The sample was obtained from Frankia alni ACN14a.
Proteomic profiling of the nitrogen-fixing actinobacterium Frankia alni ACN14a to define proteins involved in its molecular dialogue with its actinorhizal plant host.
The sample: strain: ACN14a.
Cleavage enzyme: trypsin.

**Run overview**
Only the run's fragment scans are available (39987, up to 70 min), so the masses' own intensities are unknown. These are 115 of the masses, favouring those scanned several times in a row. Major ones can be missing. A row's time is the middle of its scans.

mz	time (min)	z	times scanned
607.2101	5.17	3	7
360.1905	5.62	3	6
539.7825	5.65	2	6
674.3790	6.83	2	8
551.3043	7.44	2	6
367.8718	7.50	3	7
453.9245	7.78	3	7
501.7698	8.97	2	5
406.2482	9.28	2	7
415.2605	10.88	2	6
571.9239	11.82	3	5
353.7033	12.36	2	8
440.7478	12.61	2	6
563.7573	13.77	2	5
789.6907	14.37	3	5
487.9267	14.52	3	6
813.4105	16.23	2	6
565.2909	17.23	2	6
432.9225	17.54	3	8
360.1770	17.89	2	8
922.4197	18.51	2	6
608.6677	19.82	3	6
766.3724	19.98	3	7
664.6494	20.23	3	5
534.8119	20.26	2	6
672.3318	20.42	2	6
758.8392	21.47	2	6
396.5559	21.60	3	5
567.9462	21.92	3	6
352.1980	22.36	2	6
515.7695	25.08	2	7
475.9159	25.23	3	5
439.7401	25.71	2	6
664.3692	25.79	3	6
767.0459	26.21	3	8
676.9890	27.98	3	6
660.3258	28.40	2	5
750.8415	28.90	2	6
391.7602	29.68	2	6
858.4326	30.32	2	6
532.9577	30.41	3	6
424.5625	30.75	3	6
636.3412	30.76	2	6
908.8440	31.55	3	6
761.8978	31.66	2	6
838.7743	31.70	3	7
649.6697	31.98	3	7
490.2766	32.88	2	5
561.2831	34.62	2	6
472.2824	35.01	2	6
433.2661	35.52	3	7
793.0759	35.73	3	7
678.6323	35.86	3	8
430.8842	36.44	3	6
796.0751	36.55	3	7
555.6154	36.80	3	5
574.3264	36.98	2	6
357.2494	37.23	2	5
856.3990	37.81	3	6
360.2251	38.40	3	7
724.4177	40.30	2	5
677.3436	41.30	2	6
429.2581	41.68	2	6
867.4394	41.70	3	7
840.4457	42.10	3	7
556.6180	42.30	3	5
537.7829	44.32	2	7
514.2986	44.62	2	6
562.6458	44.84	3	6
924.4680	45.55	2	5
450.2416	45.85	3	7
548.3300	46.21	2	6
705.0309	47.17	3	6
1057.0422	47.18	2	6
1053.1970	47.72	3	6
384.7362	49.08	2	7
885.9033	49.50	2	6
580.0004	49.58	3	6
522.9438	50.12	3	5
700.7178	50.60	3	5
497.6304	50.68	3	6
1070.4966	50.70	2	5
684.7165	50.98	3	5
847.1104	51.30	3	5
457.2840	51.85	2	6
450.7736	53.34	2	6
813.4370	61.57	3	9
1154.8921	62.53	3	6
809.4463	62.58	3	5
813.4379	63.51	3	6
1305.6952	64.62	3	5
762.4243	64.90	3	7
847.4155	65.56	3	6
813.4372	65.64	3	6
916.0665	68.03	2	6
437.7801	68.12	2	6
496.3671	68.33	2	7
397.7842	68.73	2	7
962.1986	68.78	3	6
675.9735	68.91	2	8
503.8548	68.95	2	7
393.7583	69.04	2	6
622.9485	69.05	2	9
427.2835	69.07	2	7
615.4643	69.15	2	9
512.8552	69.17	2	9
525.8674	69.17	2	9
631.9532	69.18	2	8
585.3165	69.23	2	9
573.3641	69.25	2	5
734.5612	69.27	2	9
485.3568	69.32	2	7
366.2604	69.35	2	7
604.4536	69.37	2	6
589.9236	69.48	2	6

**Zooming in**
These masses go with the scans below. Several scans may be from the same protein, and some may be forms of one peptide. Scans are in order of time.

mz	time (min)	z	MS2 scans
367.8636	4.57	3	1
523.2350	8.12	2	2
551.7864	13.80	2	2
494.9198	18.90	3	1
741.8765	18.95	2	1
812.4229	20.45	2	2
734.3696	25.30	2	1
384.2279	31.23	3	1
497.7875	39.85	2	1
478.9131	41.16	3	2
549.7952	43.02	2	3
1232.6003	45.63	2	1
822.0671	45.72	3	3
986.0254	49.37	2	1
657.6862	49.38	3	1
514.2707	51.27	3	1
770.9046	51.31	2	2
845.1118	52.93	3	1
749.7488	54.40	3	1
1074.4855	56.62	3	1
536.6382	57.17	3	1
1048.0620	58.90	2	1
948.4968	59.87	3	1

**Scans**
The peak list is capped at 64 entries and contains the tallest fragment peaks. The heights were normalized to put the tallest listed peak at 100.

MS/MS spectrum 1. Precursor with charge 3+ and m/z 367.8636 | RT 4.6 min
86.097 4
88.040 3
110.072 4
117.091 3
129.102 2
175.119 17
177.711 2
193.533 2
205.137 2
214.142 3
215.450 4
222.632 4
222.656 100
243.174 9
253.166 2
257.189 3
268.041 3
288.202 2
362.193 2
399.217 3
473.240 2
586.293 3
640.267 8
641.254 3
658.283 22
Annotated peaks: 175.119 is y1 +R; 222.656 is y3^2+ +LR; 658.283 is b5; 214.142 is y3-NH3^2+; 640.267 is b5-H2O; 641.254 is b5-NH3; 362.193 is precursor-NH3^3+; 86.097 is immonium L/I; 88.040 is immonium D
Sequence: QREEDLRR
How sure: likely

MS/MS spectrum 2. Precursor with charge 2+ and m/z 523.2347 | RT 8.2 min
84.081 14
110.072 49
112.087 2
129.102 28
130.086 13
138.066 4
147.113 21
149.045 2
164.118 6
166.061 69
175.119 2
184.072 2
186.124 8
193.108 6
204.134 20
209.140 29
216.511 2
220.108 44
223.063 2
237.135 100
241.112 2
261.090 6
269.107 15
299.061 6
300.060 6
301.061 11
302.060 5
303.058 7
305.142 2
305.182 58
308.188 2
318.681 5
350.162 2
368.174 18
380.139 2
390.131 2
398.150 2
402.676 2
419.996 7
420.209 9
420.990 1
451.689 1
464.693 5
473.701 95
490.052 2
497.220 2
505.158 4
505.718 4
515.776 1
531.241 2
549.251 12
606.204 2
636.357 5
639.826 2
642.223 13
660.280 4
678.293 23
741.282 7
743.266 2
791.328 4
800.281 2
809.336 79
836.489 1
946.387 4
Annotated peaks: 147.113 is y1 +K; 204.134 is y2 +G; 305.182 is y3 +T; 420.209 is y4 +D; 549.251 is y5 +E; 678.293 is y6 +E; 809.336 is y7 +M; 946.387 is y8 +H; 473.701 is y8^2+; 237.135 is b2 +VH; 368.174 is b3 +M; 497.220 is b4 +E; 741.282 is b6 +ED; 129.102 is y1-H2O; 130.086 is y1-NH3; 186.124 is y2-H2O; 531.241 is y5-H2O; 660.280 is y6-H2O; 791.328 is y7-H2O; 464.693 is y8-H2O^2+; 350.162 is b3-H2O; 209.140 is a2; 241.112 is int HM-CO; 261.090 is int ME; 269.107 is int HM; 380.139 is int HME-H2O; 390.131 is int MEE; 398.150 is int HME; 505.158 is int MEED; 84.081 is immonium K-NH3; 110.072 is immonium H
Sequence: VHMEEDTGK
How sure: near certain

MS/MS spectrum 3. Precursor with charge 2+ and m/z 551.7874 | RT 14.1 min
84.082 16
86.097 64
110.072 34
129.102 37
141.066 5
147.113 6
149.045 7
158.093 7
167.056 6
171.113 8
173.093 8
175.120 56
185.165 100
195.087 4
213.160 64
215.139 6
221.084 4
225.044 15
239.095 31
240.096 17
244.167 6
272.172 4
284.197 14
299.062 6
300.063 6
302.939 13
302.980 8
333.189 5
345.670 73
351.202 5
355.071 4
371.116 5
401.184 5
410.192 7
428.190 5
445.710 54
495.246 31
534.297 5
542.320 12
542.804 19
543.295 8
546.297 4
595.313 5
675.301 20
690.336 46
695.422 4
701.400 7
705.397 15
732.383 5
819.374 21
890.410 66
Annotated peaks: 175.120 is y1 +R; 333.189 is y3 +TG; 690.336 is y6 +HGY; 345.670 is y6^2+; 819.374 is y7 +E; 410.192 is y7^2+; 890.410 is y8 +A; 445.710 is y8^2+; 495.246 is y9^2+ +V; 213.160 is b2 +LV; 284.197 is b3 +A; 158.093 is y1-NH3; 401.184 is y7-H2O^2+; 185.165 is a2; 171.113 is int VA; 195.087 is int HG; 86.097 is immonium L/I; 110.072 is immonium H
Sequence: LVAEHGYTGR
How sure: near certain

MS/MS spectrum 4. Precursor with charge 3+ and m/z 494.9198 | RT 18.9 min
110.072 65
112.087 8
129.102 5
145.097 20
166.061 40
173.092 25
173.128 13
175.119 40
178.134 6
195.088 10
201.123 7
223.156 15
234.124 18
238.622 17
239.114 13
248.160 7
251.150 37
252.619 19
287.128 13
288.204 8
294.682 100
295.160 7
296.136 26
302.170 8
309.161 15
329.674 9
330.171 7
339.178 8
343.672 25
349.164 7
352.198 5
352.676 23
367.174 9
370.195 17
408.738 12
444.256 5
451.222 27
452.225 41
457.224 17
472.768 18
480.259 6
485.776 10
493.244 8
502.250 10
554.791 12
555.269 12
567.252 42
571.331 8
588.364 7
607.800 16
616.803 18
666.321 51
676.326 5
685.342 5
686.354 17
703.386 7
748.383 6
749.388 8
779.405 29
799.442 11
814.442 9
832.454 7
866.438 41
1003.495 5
Annotated peaks: 175.119 is y1 +R; 452.225 is y3 +YN; 567.252 is y4 +D; 666.321 is y5 +V; 779.405 is y6 +L; 866.438 is y7 +S; 1003.495 is y8 +H; 502.250 is y8^2+; 616.803 is y11^2+ +GAT; 457.224 is y12^3+ +H; 251.150 is b2 +IH; 480.259 is b5 +GAT; 309.161 is b6^2+ +H; 352.676 is b7^2+ +S; 493.244 is y8-H2O^2+; 607.800 is y11-H2O^2+; 676.326 is y12-H2O^2+; 343.672 is b7-H2O^2+; 223.156 is a2; 145.097 is int AT-CO; 173.092 is int AT; 173.128 is int SL-CO; 195.088 is int HG; 201.123 is int SL; 239.114 is int TH; 367.174 is int HGAT; 110.072 is immonium H; 112.087 is immonium R-NH3
Sequence: IHGATHSLVDYNR
How sure: near certain

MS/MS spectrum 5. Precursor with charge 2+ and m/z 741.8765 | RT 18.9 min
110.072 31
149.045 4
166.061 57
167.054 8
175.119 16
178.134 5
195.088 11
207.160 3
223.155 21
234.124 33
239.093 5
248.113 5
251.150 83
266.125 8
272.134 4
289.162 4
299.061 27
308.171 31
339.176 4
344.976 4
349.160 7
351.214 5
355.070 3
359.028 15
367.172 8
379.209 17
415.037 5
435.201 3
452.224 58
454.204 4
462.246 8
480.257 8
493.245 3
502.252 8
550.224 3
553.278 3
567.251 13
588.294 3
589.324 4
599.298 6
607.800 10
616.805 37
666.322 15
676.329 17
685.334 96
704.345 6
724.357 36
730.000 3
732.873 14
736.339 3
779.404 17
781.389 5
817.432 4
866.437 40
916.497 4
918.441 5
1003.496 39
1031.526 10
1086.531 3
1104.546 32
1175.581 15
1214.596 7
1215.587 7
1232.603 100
Same neutral mass as scan 4, at another charge and at about the same time. The peaks in common include scan 4's y3, y4, y5, y6, y7, y8, y8^2+ and y11^2+.
Annotated peaks: 175.119 is y1 +R; 289.162 is y2 +N; 452.224 is y3 +Y; 567.251 is y4 +D; 666.322 is y5 +V; 779.404 is y6 +L; 866.437 is y7 +S; 1003.496 is y8 +H; 502.252 is y8^2+; 1104.546 is y9 +T; 1175.581 is y10 +A; 588.294 is y10^2+; 1232.603 is y11 +G; 616.805 is y11^2+; 685.334 is y12^2+ +H; 251.150 is b2 +IH; 308.171 is b3 +G; 379.209 is b4 +A; 480.257 is b5 +T; 704.345 is b7 +HS; 817.432 is b8 +L; 916.497 is b9 +V; 1031.526 is b10 +D; 272.134 is y2-NH3; 435.201 is y3-NH3; 550.224 is y4-NH3; 493.245 is y8-H2O^2+; 1086.531 is y9-H2O; 1214.596 is y11-H2O; 607.800 is y11-H2O^2+; 676.329 is y12-H2O^2+; 462.246 is b5-H2O; 223.155 is a2; 351.214 is a4; 732.873 is precursor-H2O^2+; 195.088 is int HG; 266.125 is int HGA; 367.172 is int HGAT; 110.072 is immonium H
Sequence: IHGATHSLVDYNR
How sure: near certain

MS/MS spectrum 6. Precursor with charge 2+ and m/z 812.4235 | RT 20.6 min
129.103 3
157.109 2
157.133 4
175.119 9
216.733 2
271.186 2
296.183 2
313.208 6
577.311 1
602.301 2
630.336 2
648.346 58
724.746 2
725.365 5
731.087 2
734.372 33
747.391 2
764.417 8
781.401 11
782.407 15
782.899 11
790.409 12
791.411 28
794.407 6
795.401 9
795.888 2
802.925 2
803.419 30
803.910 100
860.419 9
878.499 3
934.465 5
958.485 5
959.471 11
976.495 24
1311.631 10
Annotated peaks: 175.119 is y1 +R; 577.311 is y5; 648.346 is y6 +A; 860.419 is y8 +PD; 1311.631 is y13; 734.372 is y14^2+ +R; 313.208 is b2 +RR; 764.417 is b7; 976.495 is b9 +PD; 725.365 is b14^2+; 157.109 is y1-H2O; 630.336 is y6-H2O; 296.183 is b2-NH3; 747.391 is b7-NH3; 958.485 is b9-H2O; 959.471 is b9-NH3; 803.419 is precursor-H2O^2+; 803.910 is precursor-NH3^2+
Sequence: RRPAPGEPDAPFGTR
How sure: very likely

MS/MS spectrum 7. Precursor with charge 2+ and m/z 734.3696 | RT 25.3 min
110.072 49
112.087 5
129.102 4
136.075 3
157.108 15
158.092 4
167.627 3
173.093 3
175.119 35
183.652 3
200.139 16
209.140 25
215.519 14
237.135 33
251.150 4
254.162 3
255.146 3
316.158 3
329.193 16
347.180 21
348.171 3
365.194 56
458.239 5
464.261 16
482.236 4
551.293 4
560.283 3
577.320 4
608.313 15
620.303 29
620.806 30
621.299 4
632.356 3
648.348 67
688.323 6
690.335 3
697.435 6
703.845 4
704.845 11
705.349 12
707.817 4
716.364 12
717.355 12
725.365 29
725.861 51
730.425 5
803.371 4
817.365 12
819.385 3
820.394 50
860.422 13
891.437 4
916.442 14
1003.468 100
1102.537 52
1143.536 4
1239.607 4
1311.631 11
Against scan 6, this peptide measures about 156.11 Da lighter. Shared peaks include that scan's y1, y5, y6, y8 and y13. Moved by the same mass: scan 6's b7 to 608.313 (b6 here), b9 to 820.394 (b8 here).
Annotated peaks: 175.119 is y1 +R; 577.320 is y5; 648.348 is y6 +A; 860.422 is y8 +PD; 1143.536 is y11 +PGE; 1311.631 is y13 +PA; 254.162 is b2 +RP; 608.313 is b6; 820.394 is b8 +PD; 891.437 is b9 +A; 157.108 is y1-H2O; 158.092 is y1-NH3; 316.158 is y3-NH3; 560.283 is y5-NH3; 237.135 is b2-NH3; 803.371 is b8-NH3; 725.365 is precursor-H2O^2+; 725.861 is precursor-NH3^2+; 112.087 is immonium R-NH3
Sequence: RPAPGEPDAPFGTR
How sure: very likely

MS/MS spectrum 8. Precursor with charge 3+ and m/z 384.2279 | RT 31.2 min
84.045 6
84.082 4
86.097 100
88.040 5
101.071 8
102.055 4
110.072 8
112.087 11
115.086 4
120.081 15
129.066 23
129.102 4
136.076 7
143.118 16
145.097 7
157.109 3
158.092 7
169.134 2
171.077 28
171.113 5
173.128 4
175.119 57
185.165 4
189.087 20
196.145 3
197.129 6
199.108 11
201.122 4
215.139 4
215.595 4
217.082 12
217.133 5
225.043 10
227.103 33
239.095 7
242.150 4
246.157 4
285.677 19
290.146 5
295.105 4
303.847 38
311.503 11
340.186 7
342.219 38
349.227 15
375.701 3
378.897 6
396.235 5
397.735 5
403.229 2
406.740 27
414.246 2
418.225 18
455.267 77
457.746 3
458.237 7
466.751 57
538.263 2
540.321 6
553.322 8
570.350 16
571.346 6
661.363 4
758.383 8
Annotated peaks: 175.119 is y1 +R; 570.350 is y5; 285.677 is y5^2+; 342.219 is y6^2+ +L; 406.740 is y7^2+ +E; 455.267 is y8^2+ +P; 303.847 is y8^3+; 540.321 is y10^2+ +GL; 129.066 is b2 +AG; 242.150 is b3 +L; 157.109 is y1-H2O; 158.092 is y1-NH3; 553.322 is y5-NH3; 397.735 is y7-H2O^2+; 101.071 is a2; 143.118 is int GL-CO; 171.113 is int GL; 199.108 is int PE-CO; 227.103 is int PE; 340.186 is int LPE; 396.235 is int PAAR; 84.045 is immonium E-H2O; 86.097 is immonium L/I; 102.055 is immonium E; 112.087 is immonium R-NH3
Sequence: AGLPELPAARR
How sure: near certain

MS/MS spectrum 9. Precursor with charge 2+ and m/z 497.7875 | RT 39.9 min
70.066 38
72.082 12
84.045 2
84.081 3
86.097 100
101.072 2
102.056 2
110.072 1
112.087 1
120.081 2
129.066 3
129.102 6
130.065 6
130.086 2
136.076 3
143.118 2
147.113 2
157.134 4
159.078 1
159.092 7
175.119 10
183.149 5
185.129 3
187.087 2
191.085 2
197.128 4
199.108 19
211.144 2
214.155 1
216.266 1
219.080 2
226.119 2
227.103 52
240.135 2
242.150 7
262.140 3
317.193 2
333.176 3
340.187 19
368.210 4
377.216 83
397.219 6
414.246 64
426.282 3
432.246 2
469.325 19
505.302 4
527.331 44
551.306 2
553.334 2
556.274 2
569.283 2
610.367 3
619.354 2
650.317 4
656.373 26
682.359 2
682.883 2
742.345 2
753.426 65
Compared with scan 8, the neutral mass is about 156.10 Da lighter. Shared peaks include that scan's b2, b3 and y1. Moved by the same mass, divided by the ion's charge: that scan's y5 to 414.246 (y4 here), y8^2+ to 377.216 (y7^2+ here).
Annotated peaks: 175.119 is y1 +R; 317.193 is y3 +AA; 414.246 is y4 +P; 527.331 is y5 +L; 656.373 is y6 +E; 753.426 is y7 +P; 377.216 is y7^2+; 129.066 is b2 +AG; 242.150 is b3 +L; 397.219 is y4-NH3; 368.210 is y7-H2O^2+; 101.072 is a2; 214.155 is a3; 183.149 is int LP-CO; 199.108 is int PE-CO; 211.144 is int LP; 227.103 is int PE; 240.135 is int PAA; 340.187 is int LPE; 70.066 is immonium P; 84.045 is immonium E-H2O; 86.097 is immonium L/I; 102.056 is immonium E; 112.087 is immonium R-NH3
Sequence: AGLPELPAAR
How sure: near certain

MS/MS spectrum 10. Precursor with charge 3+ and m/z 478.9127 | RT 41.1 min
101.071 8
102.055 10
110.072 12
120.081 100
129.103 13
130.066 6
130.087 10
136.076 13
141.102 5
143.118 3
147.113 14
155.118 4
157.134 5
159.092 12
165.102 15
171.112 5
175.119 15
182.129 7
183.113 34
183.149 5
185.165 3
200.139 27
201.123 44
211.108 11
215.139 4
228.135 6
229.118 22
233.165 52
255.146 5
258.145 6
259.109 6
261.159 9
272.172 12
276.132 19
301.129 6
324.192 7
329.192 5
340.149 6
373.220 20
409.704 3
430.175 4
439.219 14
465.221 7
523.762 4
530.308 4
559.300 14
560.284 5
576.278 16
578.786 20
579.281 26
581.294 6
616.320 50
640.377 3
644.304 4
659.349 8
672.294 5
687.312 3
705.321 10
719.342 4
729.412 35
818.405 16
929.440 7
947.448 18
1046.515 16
Annotated peaks: 147.113 is y1 +K; 439.219 is y3 +YE; 576.278 is y4 +H; 705.321 is y5 +E; 818.405 is y6 +L; 409.704 is y6^2+; 947.448 is y7 +E; 1046.515 is y8 +V; 523.762 is y8^2+; 261.159 is b2 +LF; 129.103 is y1-H2O; 130.087 is y1-NH3; 258.145 is y2-H2O; 211.108 is y3-H2O^2+; 687.312 is y5-H2O; 929.440 is y7-H2O; 465.221 is y7-H2O^2+; 578.786 is y9-H2O^2+; 579.281 is y9-NH3^2+; 233.165 is a2; 200.139 is int QV-CO; 201.123 is int VE-CO; 228.135 is int QV; 229.118 is int VE; 276.132 is int FQ; 301.129 is int HY; 430.175 is int EHY; 101.071 is immonium Q; 102.055 is immonium E; 110.072 is immonium H; 120.081 is immonium F; 136.076 is immonium Y
Sequence: LFQVELEHYEK
How sure: near certain

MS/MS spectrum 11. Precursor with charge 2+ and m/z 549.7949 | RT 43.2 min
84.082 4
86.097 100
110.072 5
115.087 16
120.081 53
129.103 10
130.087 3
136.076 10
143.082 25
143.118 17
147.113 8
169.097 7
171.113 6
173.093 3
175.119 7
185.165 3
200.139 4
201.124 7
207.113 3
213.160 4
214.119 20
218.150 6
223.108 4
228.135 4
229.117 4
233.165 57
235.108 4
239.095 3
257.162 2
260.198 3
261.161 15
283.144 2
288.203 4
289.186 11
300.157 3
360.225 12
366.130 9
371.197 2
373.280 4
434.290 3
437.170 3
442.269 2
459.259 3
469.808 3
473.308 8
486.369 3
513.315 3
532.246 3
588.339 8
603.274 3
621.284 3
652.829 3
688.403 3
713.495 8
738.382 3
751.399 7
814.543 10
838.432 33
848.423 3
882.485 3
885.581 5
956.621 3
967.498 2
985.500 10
Annotated peaks: 147.113 is y1 +K; 218.150 is y2 +A; 289.186 is y3 +A; 360.225 is y4 +A; 473.308 is y5 +I; 588.339 is y6 +D; 751.399 is y7 +Y; 838.432 is y8 +S; 985.500 is y9 +F; 261.161 is b2 +IF; 129.103 is y1-H2O; 130.087 is y1-NH3; 200.139 is y2-H2O; 201.124 is y2-NH3; 967.498 is y9-H2O; 233.165 is a2; 115.087 is int AA-CO; 143.082 is int AA; 207.113 is int FS-CO; 214.119 is int AAA; 229.117 is int DI; 235.108 is int FS; 300.157 is int DIA; 366.130 is int SYD; 84.082 is immonium K-NH3; 86.097 is immonium L/I; 120.081 is immonium F; 136.076 is immonium Y
Sequence: IFSYDIAAAK
How sure: near certain

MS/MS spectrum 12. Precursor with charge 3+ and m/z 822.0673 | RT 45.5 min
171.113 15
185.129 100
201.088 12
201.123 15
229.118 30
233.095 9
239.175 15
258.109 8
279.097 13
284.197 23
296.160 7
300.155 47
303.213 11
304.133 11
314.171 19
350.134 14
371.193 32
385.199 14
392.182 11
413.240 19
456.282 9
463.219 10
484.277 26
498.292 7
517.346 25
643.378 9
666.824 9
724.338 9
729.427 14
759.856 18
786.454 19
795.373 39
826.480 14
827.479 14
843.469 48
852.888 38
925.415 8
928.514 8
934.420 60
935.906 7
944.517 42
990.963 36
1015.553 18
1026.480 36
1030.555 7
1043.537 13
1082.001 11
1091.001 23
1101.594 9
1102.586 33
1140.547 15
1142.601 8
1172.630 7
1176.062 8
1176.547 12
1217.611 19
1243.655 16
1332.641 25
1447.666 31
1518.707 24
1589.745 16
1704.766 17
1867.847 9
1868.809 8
Annotated peaks: 303.213 is y2 +RK; 517.346 is y4 +TI; 729.427 is y6 +PD; 786.454 is y7 +G; 843.469 is y8 +G; 944.517 is y9 +T; 1015.553 is y10 +A; 1102.586 is y11 +S; 1217.611 is y12 +D; 1332.641 is y13 +D; 666.824 is y13^2+; 1447.666 is y14 +D; 724.338 is y14^2+; 1518.707 is y15 +A; 759.856 is y15^2+; 1589.745 is y16 +A; 795.373 is y16^2+; 1704.766 is y17 +D; 852.888 is y17^2+; 1867.847 is y18 +Y; 934.420 is y18^2+; 990.963 is y19^2+ +L; 1026.480 is y20^2+ +A; 1091.001 is y21^2+ +E; 1176.062 is y23^2+ +AV; 185.129 is b2 +IA; 284.197 is b3 +V; 413.240 is b4 +E; 484.277 is b5 +A; 925.415 is y18-H2O^2+; 1082.001 is y21-H2O^2+; 456.282 is a5; 171.113 is int AV; 201.088 is int EA; 201.123 is int VE-CO; 229.118 is int VE; 258.109 is int DAA; 279.097 is int YD; 296.160 is int EAL-H2O; 300.155 is int AVE; 314.171 is int EAL; 350.134 is int YDA; 371.193 is int AVEA; 392.182 is int LYD; 463.219 is int ALYD
Sequence: IAVEALYDAADDDSATGGPDTIRK
How sure: near certain

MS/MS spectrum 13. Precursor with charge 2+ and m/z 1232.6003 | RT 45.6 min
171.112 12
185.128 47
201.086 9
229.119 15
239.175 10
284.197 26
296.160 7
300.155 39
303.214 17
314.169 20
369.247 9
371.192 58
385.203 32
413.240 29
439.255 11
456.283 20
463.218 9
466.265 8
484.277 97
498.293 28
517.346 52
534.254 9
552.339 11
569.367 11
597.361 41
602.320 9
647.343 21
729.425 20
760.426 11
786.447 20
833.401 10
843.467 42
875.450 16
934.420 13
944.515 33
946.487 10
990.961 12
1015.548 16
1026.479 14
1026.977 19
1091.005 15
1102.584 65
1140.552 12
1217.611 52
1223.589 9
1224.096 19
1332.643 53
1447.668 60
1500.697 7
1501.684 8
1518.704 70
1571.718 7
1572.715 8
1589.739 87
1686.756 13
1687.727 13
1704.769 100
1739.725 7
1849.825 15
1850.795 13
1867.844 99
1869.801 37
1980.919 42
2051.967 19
Same neutral mass as scan 12, in a different charge state and at about the same time. Recurring here: scan 12's y15, y16, y17, y18, y18^2+, y19^2+, y20^2+ and y21^2+.
Annotated peaks: 303.214 is y2 +RK; 517.346 is y4 +TI; 729.425 is y6 +PD; 786.447 is y7 +G; 843.467 is y8 +G; 944.515 is y9 +T; 1015.548 is y10 +A; 1102.584 is y11 +S; 1217.611 is y12 +D; 1332.643 is y13 +D; 1447.668 is y14 +D; 1518.704 is y15 +A; 1589.739 is y16 +A; 1704.769 is y17 +D; 1867.844 is y18 +Y; 934.420 is y18^2+; 1980.919 is y19 +L; 990.961 is y19^2+; 2051.967 is y20 +A; 1026.479 is y20^2+; 1091.005 is y21^2+ +E; 185.128 is b2 +IA; 284.197 is b3 +V; 413.240 is b4 +E; 484.277 is b5 +A; 597.361 is b6 +L; 760.426 is b7 +Y; 875.450 is b8 +D; 946.487 is b9 +A; 1500.697 is y15-H2O; 1501.684 is y15-NH3; 1571.718 is y16-H2O; 1572.715 is y16-NH3; 1686.756 is y17-H2O; 1687.727 is y17-NH3; 1849.825 is y18-H2O; 1850.795 is y18-NH3; 466.265 is b5-H2O; 456.283 is a5; 569.367 is a6; 1223.589 is precursor-H2O^2+; 171.112 is int AV; 201.086 is int EA; 229.119 is int VE; 296.160 is int EAL-H2O; 300.155 is int AVE; 314.169 is int EAL; 371.192 is int AVEA; 463.218 is int ALYD; 1026.977 is y20^2+ iso1; 1224.096 is precursor-H2O^2+ iso1
Sequence: IAVEALYDAADDDSATGGPDTIRK
How sure: near certain

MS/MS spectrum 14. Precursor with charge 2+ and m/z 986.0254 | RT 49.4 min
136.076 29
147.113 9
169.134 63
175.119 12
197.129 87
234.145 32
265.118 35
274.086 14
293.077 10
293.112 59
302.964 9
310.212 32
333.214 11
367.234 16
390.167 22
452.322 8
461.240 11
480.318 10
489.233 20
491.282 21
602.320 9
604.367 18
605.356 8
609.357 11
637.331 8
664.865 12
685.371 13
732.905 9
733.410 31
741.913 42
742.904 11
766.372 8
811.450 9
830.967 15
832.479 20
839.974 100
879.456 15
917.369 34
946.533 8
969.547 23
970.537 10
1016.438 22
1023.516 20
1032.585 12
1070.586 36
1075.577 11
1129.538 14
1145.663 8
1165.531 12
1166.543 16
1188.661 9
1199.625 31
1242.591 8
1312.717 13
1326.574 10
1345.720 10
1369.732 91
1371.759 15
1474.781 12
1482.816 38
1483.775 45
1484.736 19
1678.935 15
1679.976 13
Annotated peaks: 147.113 is y1 +K; 234.145 is y2 +S; 333.214 is y3 +V; 491.282 is y5 +GT; 604.367 is y6 +L; 733.410 is y7 +E; 832.479 is y8 +V; 969.547 is y9 +H; 1070.586 is y10 +T; 1199.625 is y11 +E; 1312.717 is y12 +L; 1369.732 is y13 +G; 685.371 is y13^2+; 1482.816 is y14 +I; 741.913 is y14^2+; 1678.935 is y16 +PV; 839.974 is y16^2+; 293.112 is b2 +YE; 390.167 is b3 +P; 489.233 is b4 +V; 602.320 is b5 +I; 732.905 is y14-H2O^2+; 830.967 is y16-H2O^2+; 265.118 is a2; 461.240 is a4; 169.134 is int PV-CO; 197.129 is int PV; 310.212 is int PVI; 367.234 is int PVIG; 480.318 is int PVIGL; 609.357 is int PVIGLE; 136.076 is immonium Y
Sequence: YEPVIGLETHVELGTVSK
How sure: near certain

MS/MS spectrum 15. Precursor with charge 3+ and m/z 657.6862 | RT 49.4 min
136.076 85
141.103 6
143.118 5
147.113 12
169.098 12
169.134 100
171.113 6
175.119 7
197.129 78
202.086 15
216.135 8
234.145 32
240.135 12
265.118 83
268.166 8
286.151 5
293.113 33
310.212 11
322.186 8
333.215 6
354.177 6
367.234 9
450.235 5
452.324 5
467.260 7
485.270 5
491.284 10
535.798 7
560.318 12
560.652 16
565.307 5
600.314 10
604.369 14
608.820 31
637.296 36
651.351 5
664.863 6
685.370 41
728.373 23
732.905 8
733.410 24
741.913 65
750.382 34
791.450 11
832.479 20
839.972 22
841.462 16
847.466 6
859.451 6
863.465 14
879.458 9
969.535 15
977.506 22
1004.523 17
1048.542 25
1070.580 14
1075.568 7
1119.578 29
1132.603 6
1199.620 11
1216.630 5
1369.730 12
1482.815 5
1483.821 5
Same neutral mass as scan 14, in a different charge state and at about the same time. Shared peaks include scan 14's y9, y10, y11, y13, y13^2+, y14, y14^2+ and y16^2+.
Annotated peaks: 147.113 is y1 +K; 234.145 is y2 +S; 333.215 is y3 +V; 491.284 is y5 +GT; 604.369 is y6 +L; 733.410 is y7 +E; 832.479 is y8 +V; 969.535 is y9 +H; 485.270 is y9^2+; 1070.580 is y10 +T; 535.798 is y10^2+; 1199.620 is y11 +E; 600.314 is y11^2+; 1369.730 is y13 +GL; 685.370 is y13^2+; 1482.815 is y14 +I; 741.913 is y14^2+; 791.450 is y15^2+ +V; 839.972 is y16^2+ +P; 560.318 is y16^3+; 293.113 is b2 +YE; 216.135 is y2-H2O; 732.905 is y14-H2O^2+; 265.118 is a2; 143.118 is int IG-CO; 171.113 is int IG; 310.212 is int PVI; 367.234 is int PVIG; 136.076 is immonium Y; 560.652 is y16^3+ iso1; 1483.821 is y14 iso1
Sequence: YEPVIGLETHVELGTVSK
How sure: near certain
Apparently also in the isolation window: VPAANLIGEEFR/2 at m/z 658.35, with 175.119 is y1; 197.129 is b2; 268.166 is b3; 322.186 is y2; 637.296 is y5; 750.382 is y6; 863.465 is y7; 977.506 is y8; 1048.542 is y9; 1119.578 is y10; 1216.630 is y11

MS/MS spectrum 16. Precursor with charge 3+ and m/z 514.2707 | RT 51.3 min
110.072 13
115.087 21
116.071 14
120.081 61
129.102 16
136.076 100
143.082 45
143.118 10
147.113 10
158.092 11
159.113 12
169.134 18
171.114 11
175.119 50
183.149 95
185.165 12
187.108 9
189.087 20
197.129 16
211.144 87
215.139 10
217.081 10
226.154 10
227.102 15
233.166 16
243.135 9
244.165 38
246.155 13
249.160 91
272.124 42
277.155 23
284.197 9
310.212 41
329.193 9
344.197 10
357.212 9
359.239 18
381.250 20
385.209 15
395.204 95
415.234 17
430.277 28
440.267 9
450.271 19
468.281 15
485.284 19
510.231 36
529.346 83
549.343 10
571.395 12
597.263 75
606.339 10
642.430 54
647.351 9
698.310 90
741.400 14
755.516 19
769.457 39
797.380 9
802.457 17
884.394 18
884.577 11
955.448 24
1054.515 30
Annotated peaks: 175.119 is y1 +R; 395.204 is y3 +GY; 510.231 is y4 +D; 597.263 is y5 +S; 698.310 is y6 +T; 797.380 is y7 +V; 955.448 is y9 +AS; 1054.515 is y10 +V; 277.155 is b2 +LY; 158.092 is y1-NH3; 249.160 is a2; 284.197 is int IVA; 310.212 is int PIV; 357.212 is int VASV; 381.250 is int PIVA; 468.281 is int PIVAS; 136.076 is immonium Y
Sequence: LYPIVASVTSDGYR
How sure: near certain
Apparently also in the isolation window: AAEILVALAR/2 at m/z 513.82, with 143.082 is b2; 246.155 is y2; 272.124 is b3; 359.239 is y3; 385.209 is b4; 430.277 is y4; 529.346 is y5; 642.430 is y6; 755.516 is y7

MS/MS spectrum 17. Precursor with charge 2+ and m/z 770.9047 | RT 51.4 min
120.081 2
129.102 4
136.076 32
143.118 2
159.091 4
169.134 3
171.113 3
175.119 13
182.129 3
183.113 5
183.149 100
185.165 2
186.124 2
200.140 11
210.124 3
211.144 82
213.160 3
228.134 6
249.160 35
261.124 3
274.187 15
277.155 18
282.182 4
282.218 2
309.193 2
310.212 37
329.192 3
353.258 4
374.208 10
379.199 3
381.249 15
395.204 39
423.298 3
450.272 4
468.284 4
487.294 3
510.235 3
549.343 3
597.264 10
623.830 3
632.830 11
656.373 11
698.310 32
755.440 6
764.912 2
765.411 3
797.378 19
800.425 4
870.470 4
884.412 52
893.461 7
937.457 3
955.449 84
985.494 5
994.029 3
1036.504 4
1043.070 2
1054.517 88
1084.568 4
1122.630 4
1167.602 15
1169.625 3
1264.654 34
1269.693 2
The same neutral mass as scan 16, in a different charge state and at about the same time. Recurring here: scan 16's y1, y3, y4, y5, y6, y7, y9 and y10.
Annotated peaks: 175.119 is y1 +R; 395.204 is y3 +GY; 510.235 is y4 +D; 597.264 is y5 +S; 698.310 is y6 +T; 797.378 is y7 +V; 884.412 is y8 +S; 955.449 is y9 +A; 1054.517 is y10 +V; 1167.602 is y11 +I; 1264.654 is y12 +P; 632.830 is y12^2+; 277.155 is b2 +LY; 374.208 is b3 +P; 487.294 is b4 +I; 1036.504 is y10-H2O; 623.830 is y12-H2O^2+; 249.160 is a2; 143.118 is int VA-CO; 171.113 is int VA; 183.149 is int PI-CO; 185.165 is int IV-CO; 211.144 is int PI; 213.160 is int IV; 261.124 is int YP; 310.212 is int PIV; 381.249 is int PIVA; 468.284 is int PIVAS; 136.076 is immonium Y
Sequence: LYPIVASVTSDGYR
How sure: near certain
Apparently also in the isolation window: QVVSIWAGTTGKVDDVPVADVR/3 at m/z 771.41, with 228.134 is b2; 274.187 is y2; 656.373 is y6; 755.440 is y7; 870.470 is y8; 985.494 is y9; 1084.568 is y10

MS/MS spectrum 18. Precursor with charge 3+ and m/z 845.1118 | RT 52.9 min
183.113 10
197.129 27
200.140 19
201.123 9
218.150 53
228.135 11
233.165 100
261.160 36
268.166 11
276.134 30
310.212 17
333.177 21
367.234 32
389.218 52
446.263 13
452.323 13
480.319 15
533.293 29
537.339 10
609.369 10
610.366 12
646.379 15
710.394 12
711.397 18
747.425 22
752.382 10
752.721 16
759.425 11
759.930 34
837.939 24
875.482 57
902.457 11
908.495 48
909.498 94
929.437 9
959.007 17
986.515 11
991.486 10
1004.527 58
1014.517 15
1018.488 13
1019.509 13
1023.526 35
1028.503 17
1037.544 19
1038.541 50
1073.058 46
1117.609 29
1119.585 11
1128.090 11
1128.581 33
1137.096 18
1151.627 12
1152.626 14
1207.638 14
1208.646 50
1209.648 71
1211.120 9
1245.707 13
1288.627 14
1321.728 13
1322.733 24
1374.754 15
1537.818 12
Compared with scan 10, the neutral mass is about 1098.60 Da heavier. The peaks in common include scan 10's b2. Shifted by that mass, divided by the ion's charge: scan 10's y1 to 1245.707 (y12 here), y3 to 1537.818 (y14 here), y6^2+ to 959.007 (y17^2+ here), y8^2+ to 1073.058 (y19^2+ here).
Annotated peaks: 218.150 is y2 +AK; 333.177 is y3 +D; 446.263 is y4 +L; 533.293 is y5 +S; 646.379 is y6 +L; 747.425 is y7 +T; 875.482 is y9 +GA; 1004.527 is y10 +E; 1117.609 is y11 +I; 1245.707 is y12 +K; 1374.754 is y13 +E; 1537.818 is y14 +Y; 837.939 is y15^2+ +H; 902.457 is y16^2+ +E; 959.007 is y17^2+ +L; 1023.526 is y18^2+ +E; 1073.058 is y19^2+ +V; 1137.096 is y20^2+ +Q; 261.160 is b2 +LF; 389.218 is b3 +Q; 1288.627 is b10; 200.140 is y2-H2O; 201.123 is y2-NH3; 986.515 is y10-H2O; 1014.517 is y18-H2O^2+; 1128.090 is y20-H2O^2+; 1128.581 is y20-NH3^2+; 233.165 is a2; 228.135 is int QV; 276.134 is int FQ
Sequence: LFQVELEHYEKIEGATLSLDAK
How sure: near certain
Apparently also in the isolation window: GIPVLGIEPTPGPAAAAR/2 at m/z 843.98, with 268.166 is b3; 367.234 is b4; 480.319 is b5; 537.339 is b6; 710.394 is y8; 908.495 is y10; 1037.544 is y11; 1207.638 is y13

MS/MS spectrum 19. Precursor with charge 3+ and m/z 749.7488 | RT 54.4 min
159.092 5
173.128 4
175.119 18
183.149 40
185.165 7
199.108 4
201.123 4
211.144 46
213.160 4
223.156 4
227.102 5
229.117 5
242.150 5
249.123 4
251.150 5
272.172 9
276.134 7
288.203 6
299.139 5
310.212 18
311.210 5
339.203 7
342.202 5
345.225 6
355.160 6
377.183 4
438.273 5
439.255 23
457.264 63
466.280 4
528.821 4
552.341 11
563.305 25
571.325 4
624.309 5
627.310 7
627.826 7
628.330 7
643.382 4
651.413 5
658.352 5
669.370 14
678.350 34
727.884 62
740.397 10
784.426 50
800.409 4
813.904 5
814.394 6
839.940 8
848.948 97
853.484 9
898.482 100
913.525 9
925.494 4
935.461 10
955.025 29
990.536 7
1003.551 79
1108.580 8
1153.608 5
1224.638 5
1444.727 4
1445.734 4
Annotated peaks: 175.119 is y1 +R; 345.225 is y3 +VA; 571.325 is y5 +PE; 658.352 is y6 +S; 913.525 is y8 +VR; 457.264 is y8^2+; 563.305 is y10^2+ +PD; 627.826 is y11^2+ +E; 678.350 is y12^2+ +T; 727.884 is y13^2+ +V; 784.426 is y14^2+ +I; 848.948 is y15^2+ +E; 898.482 is y16^2+ +V; 955.025 is y17^2+ +L; 1003.551 is y18^2+ +P; 669.370 is y18^3+; 242.150 is b3 +AGI; 339.203 is b4 +P; 1108.580 is y10-NH3; 839.940 is y15-H2O^2+; 311.210 is a4; 173.128 is int VT-CO; 183.149 is int IP-CO; 185.165 is int LV-CO; 199.108 is int EP-CO; 201.123 is int VT; 211.144 is int IP; 213.160 is int LV; 227.102 is int EP; 229.117 is int VE; 310.212 is int PLV; 342.202 is int LVE; 439.255 is int PLVE; 552.341 is int PLVEI; 628.330 is y11^2+ iso1
Sequence: AGIPLVEIVTEPDVRSPEVAR
How sure: near certain

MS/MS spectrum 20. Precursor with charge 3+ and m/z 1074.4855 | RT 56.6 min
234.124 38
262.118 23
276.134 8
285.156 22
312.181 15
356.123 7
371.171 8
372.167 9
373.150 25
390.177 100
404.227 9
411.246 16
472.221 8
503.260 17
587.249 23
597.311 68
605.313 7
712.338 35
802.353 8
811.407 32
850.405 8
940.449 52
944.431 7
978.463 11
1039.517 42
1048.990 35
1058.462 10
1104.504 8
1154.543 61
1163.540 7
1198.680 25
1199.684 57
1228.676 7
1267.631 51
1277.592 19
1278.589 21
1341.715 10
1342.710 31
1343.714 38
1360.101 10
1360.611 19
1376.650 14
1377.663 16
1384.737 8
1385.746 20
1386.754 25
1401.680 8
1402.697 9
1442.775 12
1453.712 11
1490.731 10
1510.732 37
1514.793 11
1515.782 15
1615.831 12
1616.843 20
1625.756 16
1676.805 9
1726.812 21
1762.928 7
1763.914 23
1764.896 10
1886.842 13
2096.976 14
Annotated peaks: 312.181 is y2 +HR; 411.246 is y3 +V; 597.311 is y5 +GE; 712.338 is y6 +D; 811.407 is y7 +V; 940.449 is y8 +E; 1039.517 is y9 +V; 1154.543 is y10 +D; 1267.631 is y11 +L; 1453.712 is y12 +W; 1510.732 is y13 +G; 1625.756 is y14 +D; 1726.812 is y15 +T; 1886.842 is y16 +C(cam); 2096.976 is y18 +PL; 1048.990 is y18^2+; 1360.101 is y23^2+; 262.118 is b2 +NF; 390.177 is b3 +Q; 503.260 is b4 +I; 1104.504 is y19-H2O^2+; 372.167 is b3-H2O; 373.150 is b3-NH3; 234.124 is a2; 276.134 is int FQ; 472.221 is int PLC(cam)T; 587.249 is int PLC(cam)TD; 1360.611 is y23^2+ iso1
Sequence: NFQISQYDEPLC(cam)TDGWLDVEVDGEVHR
How sure: near certain
Apparently also in the isolation window: GQVVFTEGEPGDTLLVVATGR/2 at m/z 1073.06, with 285.156 is b3; 404.227 is y4; 1198.680 is y12; 1384.737 is y14

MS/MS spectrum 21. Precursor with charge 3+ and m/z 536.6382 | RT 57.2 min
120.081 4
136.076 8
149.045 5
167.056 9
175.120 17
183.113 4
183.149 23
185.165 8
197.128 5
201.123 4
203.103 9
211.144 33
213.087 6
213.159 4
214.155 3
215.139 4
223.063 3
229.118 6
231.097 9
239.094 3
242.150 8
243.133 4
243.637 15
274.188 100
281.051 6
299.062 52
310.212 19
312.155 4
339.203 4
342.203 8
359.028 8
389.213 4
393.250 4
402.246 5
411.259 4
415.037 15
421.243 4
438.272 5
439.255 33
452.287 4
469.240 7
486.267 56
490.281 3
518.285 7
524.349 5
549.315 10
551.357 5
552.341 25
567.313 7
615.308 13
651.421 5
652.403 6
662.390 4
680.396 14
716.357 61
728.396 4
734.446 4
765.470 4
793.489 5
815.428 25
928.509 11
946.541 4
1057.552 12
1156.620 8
Relative to scan 19, this peptide measures about 639.33 Da lighter. The peaks in common include that scan's b3, b4 and y1. Shifted by that mass, divided by the ion's charge: that scan's y8 to 274.188 (y2 here), y10^2+ to 243.637 (y4^2+ here).
Annotated peaks: 175.120 is y1 +R; 274.188 is y2 +V; 389.213 is y3 +D; 486.267 is y4 +P; 243.637 is y4^2+; 615.308 is y5 +E; 716.357 is y6 +T; 815.428 is y7 +V; 928.509 is y8 +I; 1057.552 is y9 +E; 1156.620 is y10 +V; 242.150 is b3 +AGI; 339.203 is b4 +P; 452.287 is b5 +L; 551.357 is b6 +V; 680.396 is b7 +E; 793.489 is b8 +I; 469.240 is y4-NH3; 662.390 is b7-H2O; 214.155 is a3; 652.403 is a7; 183.113 is int VT-H2O; 183.149 is int IP-CO; 185.165 is int LV-CO; 201.123 is int VT; 203.103 is int TE-CO; 211.144 is int IP; 213.087 is int PD; 213.159 is int LV; 215.139 is int EI-CO; 229.118 is int VE; 231.097 is int TE; 243.133 is int EI; 310.212 is int PLV; 312.155 is int PDV; 342.203 is int LVE; 439.255 is int PLVE; 552.341 is int PLVEI
Sequence: AGIPLVEIVTEPDVR
How sure: near certain

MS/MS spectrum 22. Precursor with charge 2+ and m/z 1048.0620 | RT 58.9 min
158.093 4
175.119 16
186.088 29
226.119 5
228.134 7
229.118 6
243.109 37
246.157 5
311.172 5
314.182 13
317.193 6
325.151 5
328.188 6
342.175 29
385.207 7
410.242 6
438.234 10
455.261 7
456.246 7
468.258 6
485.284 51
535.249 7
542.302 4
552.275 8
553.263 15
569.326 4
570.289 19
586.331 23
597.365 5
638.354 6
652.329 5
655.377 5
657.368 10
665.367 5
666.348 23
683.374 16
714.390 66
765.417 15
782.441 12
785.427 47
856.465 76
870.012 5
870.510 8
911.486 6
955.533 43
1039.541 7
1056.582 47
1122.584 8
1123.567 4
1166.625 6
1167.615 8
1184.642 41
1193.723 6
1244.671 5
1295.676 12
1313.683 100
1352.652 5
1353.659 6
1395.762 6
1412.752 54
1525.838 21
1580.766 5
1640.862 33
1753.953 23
Annotated peaks: 175.119 is y1 +R; 246.157 is y2 +A; 317.193 is y3 +A; 485.284 is y5 +PA; 586.331 is y6 +T; 657.368 is y7 +A; 714.390 is y8 +G; 785.427 is y9 +A; 856.465 is y10 +A; 955.533 is y11 +V; 1056.582 is y12 +T; 1184.642 is y13 +Q; 1313.683 is y14 +E; 1412.752 is y15 +V; 1525.838 is y16 +L; 1640.862 is y17 +D; 1753.953 is y18 +L; 186.088 is b2 +NA; 243.109 is b3 +G; 342.175 is b4 +V; 455.261 is b5 +L; 570.289 is b6 +D; 683.374 is b7 +L; 782.441 is b8 +V; 911.486 is b9 +E; 1039.541 is b10 +Q; 468.258 is y5-NH3; 1166.625 is y13-H2O; 1167.615 is y13-NH3; 1295.676 is y14-H2O; 325.151 is b4-NH3; 438.234 is b5-NH3; 552.275 is b6-H2O; 553.263 is b6-NH3; 665.367 is b7-H2O; 666.348 is b7-NH3; 765.417 is b8-NH3; 1122.584 is b11-H2O; 1123.567 is b11-NH3; 158.093 is a2; 314.182 is a4; 655.377 is a7; 228.134 is int AGV; 229.118 is int LD; 311.172 is int PAAA; 328.188 is int VLD; 385.207 is int GVLD
Sequence: NAGVLDLVEQTVAAGATPAAAR
How sure: near certain

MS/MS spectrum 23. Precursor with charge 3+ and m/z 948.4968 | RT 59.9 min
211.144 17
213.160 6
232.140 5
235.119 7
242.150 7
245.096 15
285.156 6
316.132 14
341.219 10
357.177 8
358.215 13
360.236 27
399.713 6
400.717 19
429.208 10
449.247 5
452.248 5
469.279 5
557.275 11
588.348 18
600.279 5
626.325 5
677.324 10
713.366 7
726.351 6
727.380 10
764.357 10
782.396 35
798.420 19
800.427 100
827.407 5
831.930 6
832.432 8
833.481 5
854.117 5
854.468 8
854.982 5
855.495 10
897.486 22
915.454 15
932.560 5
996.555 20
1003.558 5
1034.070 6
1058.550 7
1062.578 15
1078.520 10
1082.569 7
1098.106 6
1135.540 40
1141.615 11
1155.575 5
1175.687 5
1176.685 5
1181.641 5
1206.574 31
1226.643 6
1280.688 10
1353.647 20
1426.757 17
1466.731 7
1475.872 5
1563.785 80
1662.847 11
Annotated peaks: 232.140 is y2 +GR; 360.236 is y3 +K; 588.348 is y5 +LD; 800.427 is y7 +PD; 400.717 is y7^2+; 915.454 is y8 +D; 1078.520 is y9 +Y; 1135.540 is y10 +G; 1206.574 is y11 +A; 1353.647 is y12 +F; 677.324 is y12^2+; 1466.731 is y13 +L; 1563.785 is y14 +P; 782.396 is y14^2+; 1662.847 is y15 +V; 831.930 is y15^2+; 285.156 is b3 +GNL; 600.279 is b6 +PM(ox)A; 713.366 is b7 +L; 1082.569 is b11; 1181.641 is b12 +V; 211.144 is int LP; 242.150 is int LQ; 245.096 is int PM(ox); 316.132 is int PM(ox)A; 341.219 is int GLAV; 358.215 is int PLF; 557.275 is int PM(ox)ALQ; 832.432 is y15^2+ iso1
Sequence: GNLPM(ox)ALQGLAVVPLFAGYDPDLDKGR
How sure: near certain

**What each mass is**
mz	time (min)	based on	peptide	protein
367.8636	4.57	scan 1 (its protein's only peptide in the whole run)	QREEDLRR (uncertain)	GGDEF domain-containing protein (Q0RSA0), if the peptide is right (rests on one peptide)
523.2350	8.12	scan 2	VHMEEDTGK	gatB
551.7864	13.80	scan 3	LVAEHGYTGR	gatB
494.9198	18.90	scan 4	IHGATHSLVDYNR	gatB
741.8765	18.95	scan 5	IHGATHSLVDYNR	gatB
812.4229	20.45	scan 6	RRPAPGEPDAPFGTR	gatB
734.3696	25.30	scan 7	RPAPGEPDAPFGTR	gatB
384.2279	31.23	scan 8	AGLPELPAARR	gatB
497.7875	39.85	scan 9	AGLPELPAAR	gatB
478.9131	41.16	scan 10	LFQVELEHYEK	prcB
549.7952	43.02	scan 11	IFSYDIAAAK	prcB
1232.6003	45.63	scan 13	IAVEALYDAADDDSATGGPDTIRK	prcB
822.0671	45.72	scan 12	IAVEALYDAADDDSATGGPDTIRK	prcB
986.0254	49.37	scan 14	YEPVIGLETHVELGTVSK	gatB
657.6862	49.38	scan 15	YEPVIGLETHVELGTVSK	gatB
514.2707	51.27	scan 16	LYPIVASVTSDGYR	prcB
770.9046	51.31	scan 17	LYPIVASVTSDGYR	prcB
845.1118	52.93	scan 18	LFQVELEHYEKIEGATLSLDAK	prcB
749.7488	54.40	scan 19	AGIPLVEIVTEPDVRSPEVAR	gatB
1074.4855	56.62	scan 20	NFQISQYDEPLC(cam)TDGWLDVEVDGEVHR	gatB
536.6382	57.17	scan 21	AGIPLVEIVTEPDVR	gatB
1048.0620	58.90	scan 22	NAGVLDLVEQTVAAGATPAAAR	gatB
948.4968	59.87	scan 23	GNLPM(ox)ALQGLAVVPLFAGYDPDLDKGR	prcB

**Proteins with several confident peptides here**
- Scans 2, 3, 4, 5, 6, 7, 8, 9, 14, 15, 19, 20, 21 and 22: 12 peptides of Aspartyl/glutamyl-tRNA(Asn/Gln) amidotransferase subunit B (gatB, Q0RDI4). These scans cover residues 20-37, 106-132, 138-146, 157-190, 225-239, 321-331, 334-343 and 350-371 of its 505 residues.
- Scans 10, 11, 12, 13, 16, 17, 18 and 23: 6 peptides of Proteasome subunit beta (prcB, Q0RLT7). These scans cover residues 110-131, 141-177 and 213-250 of its 274 residues.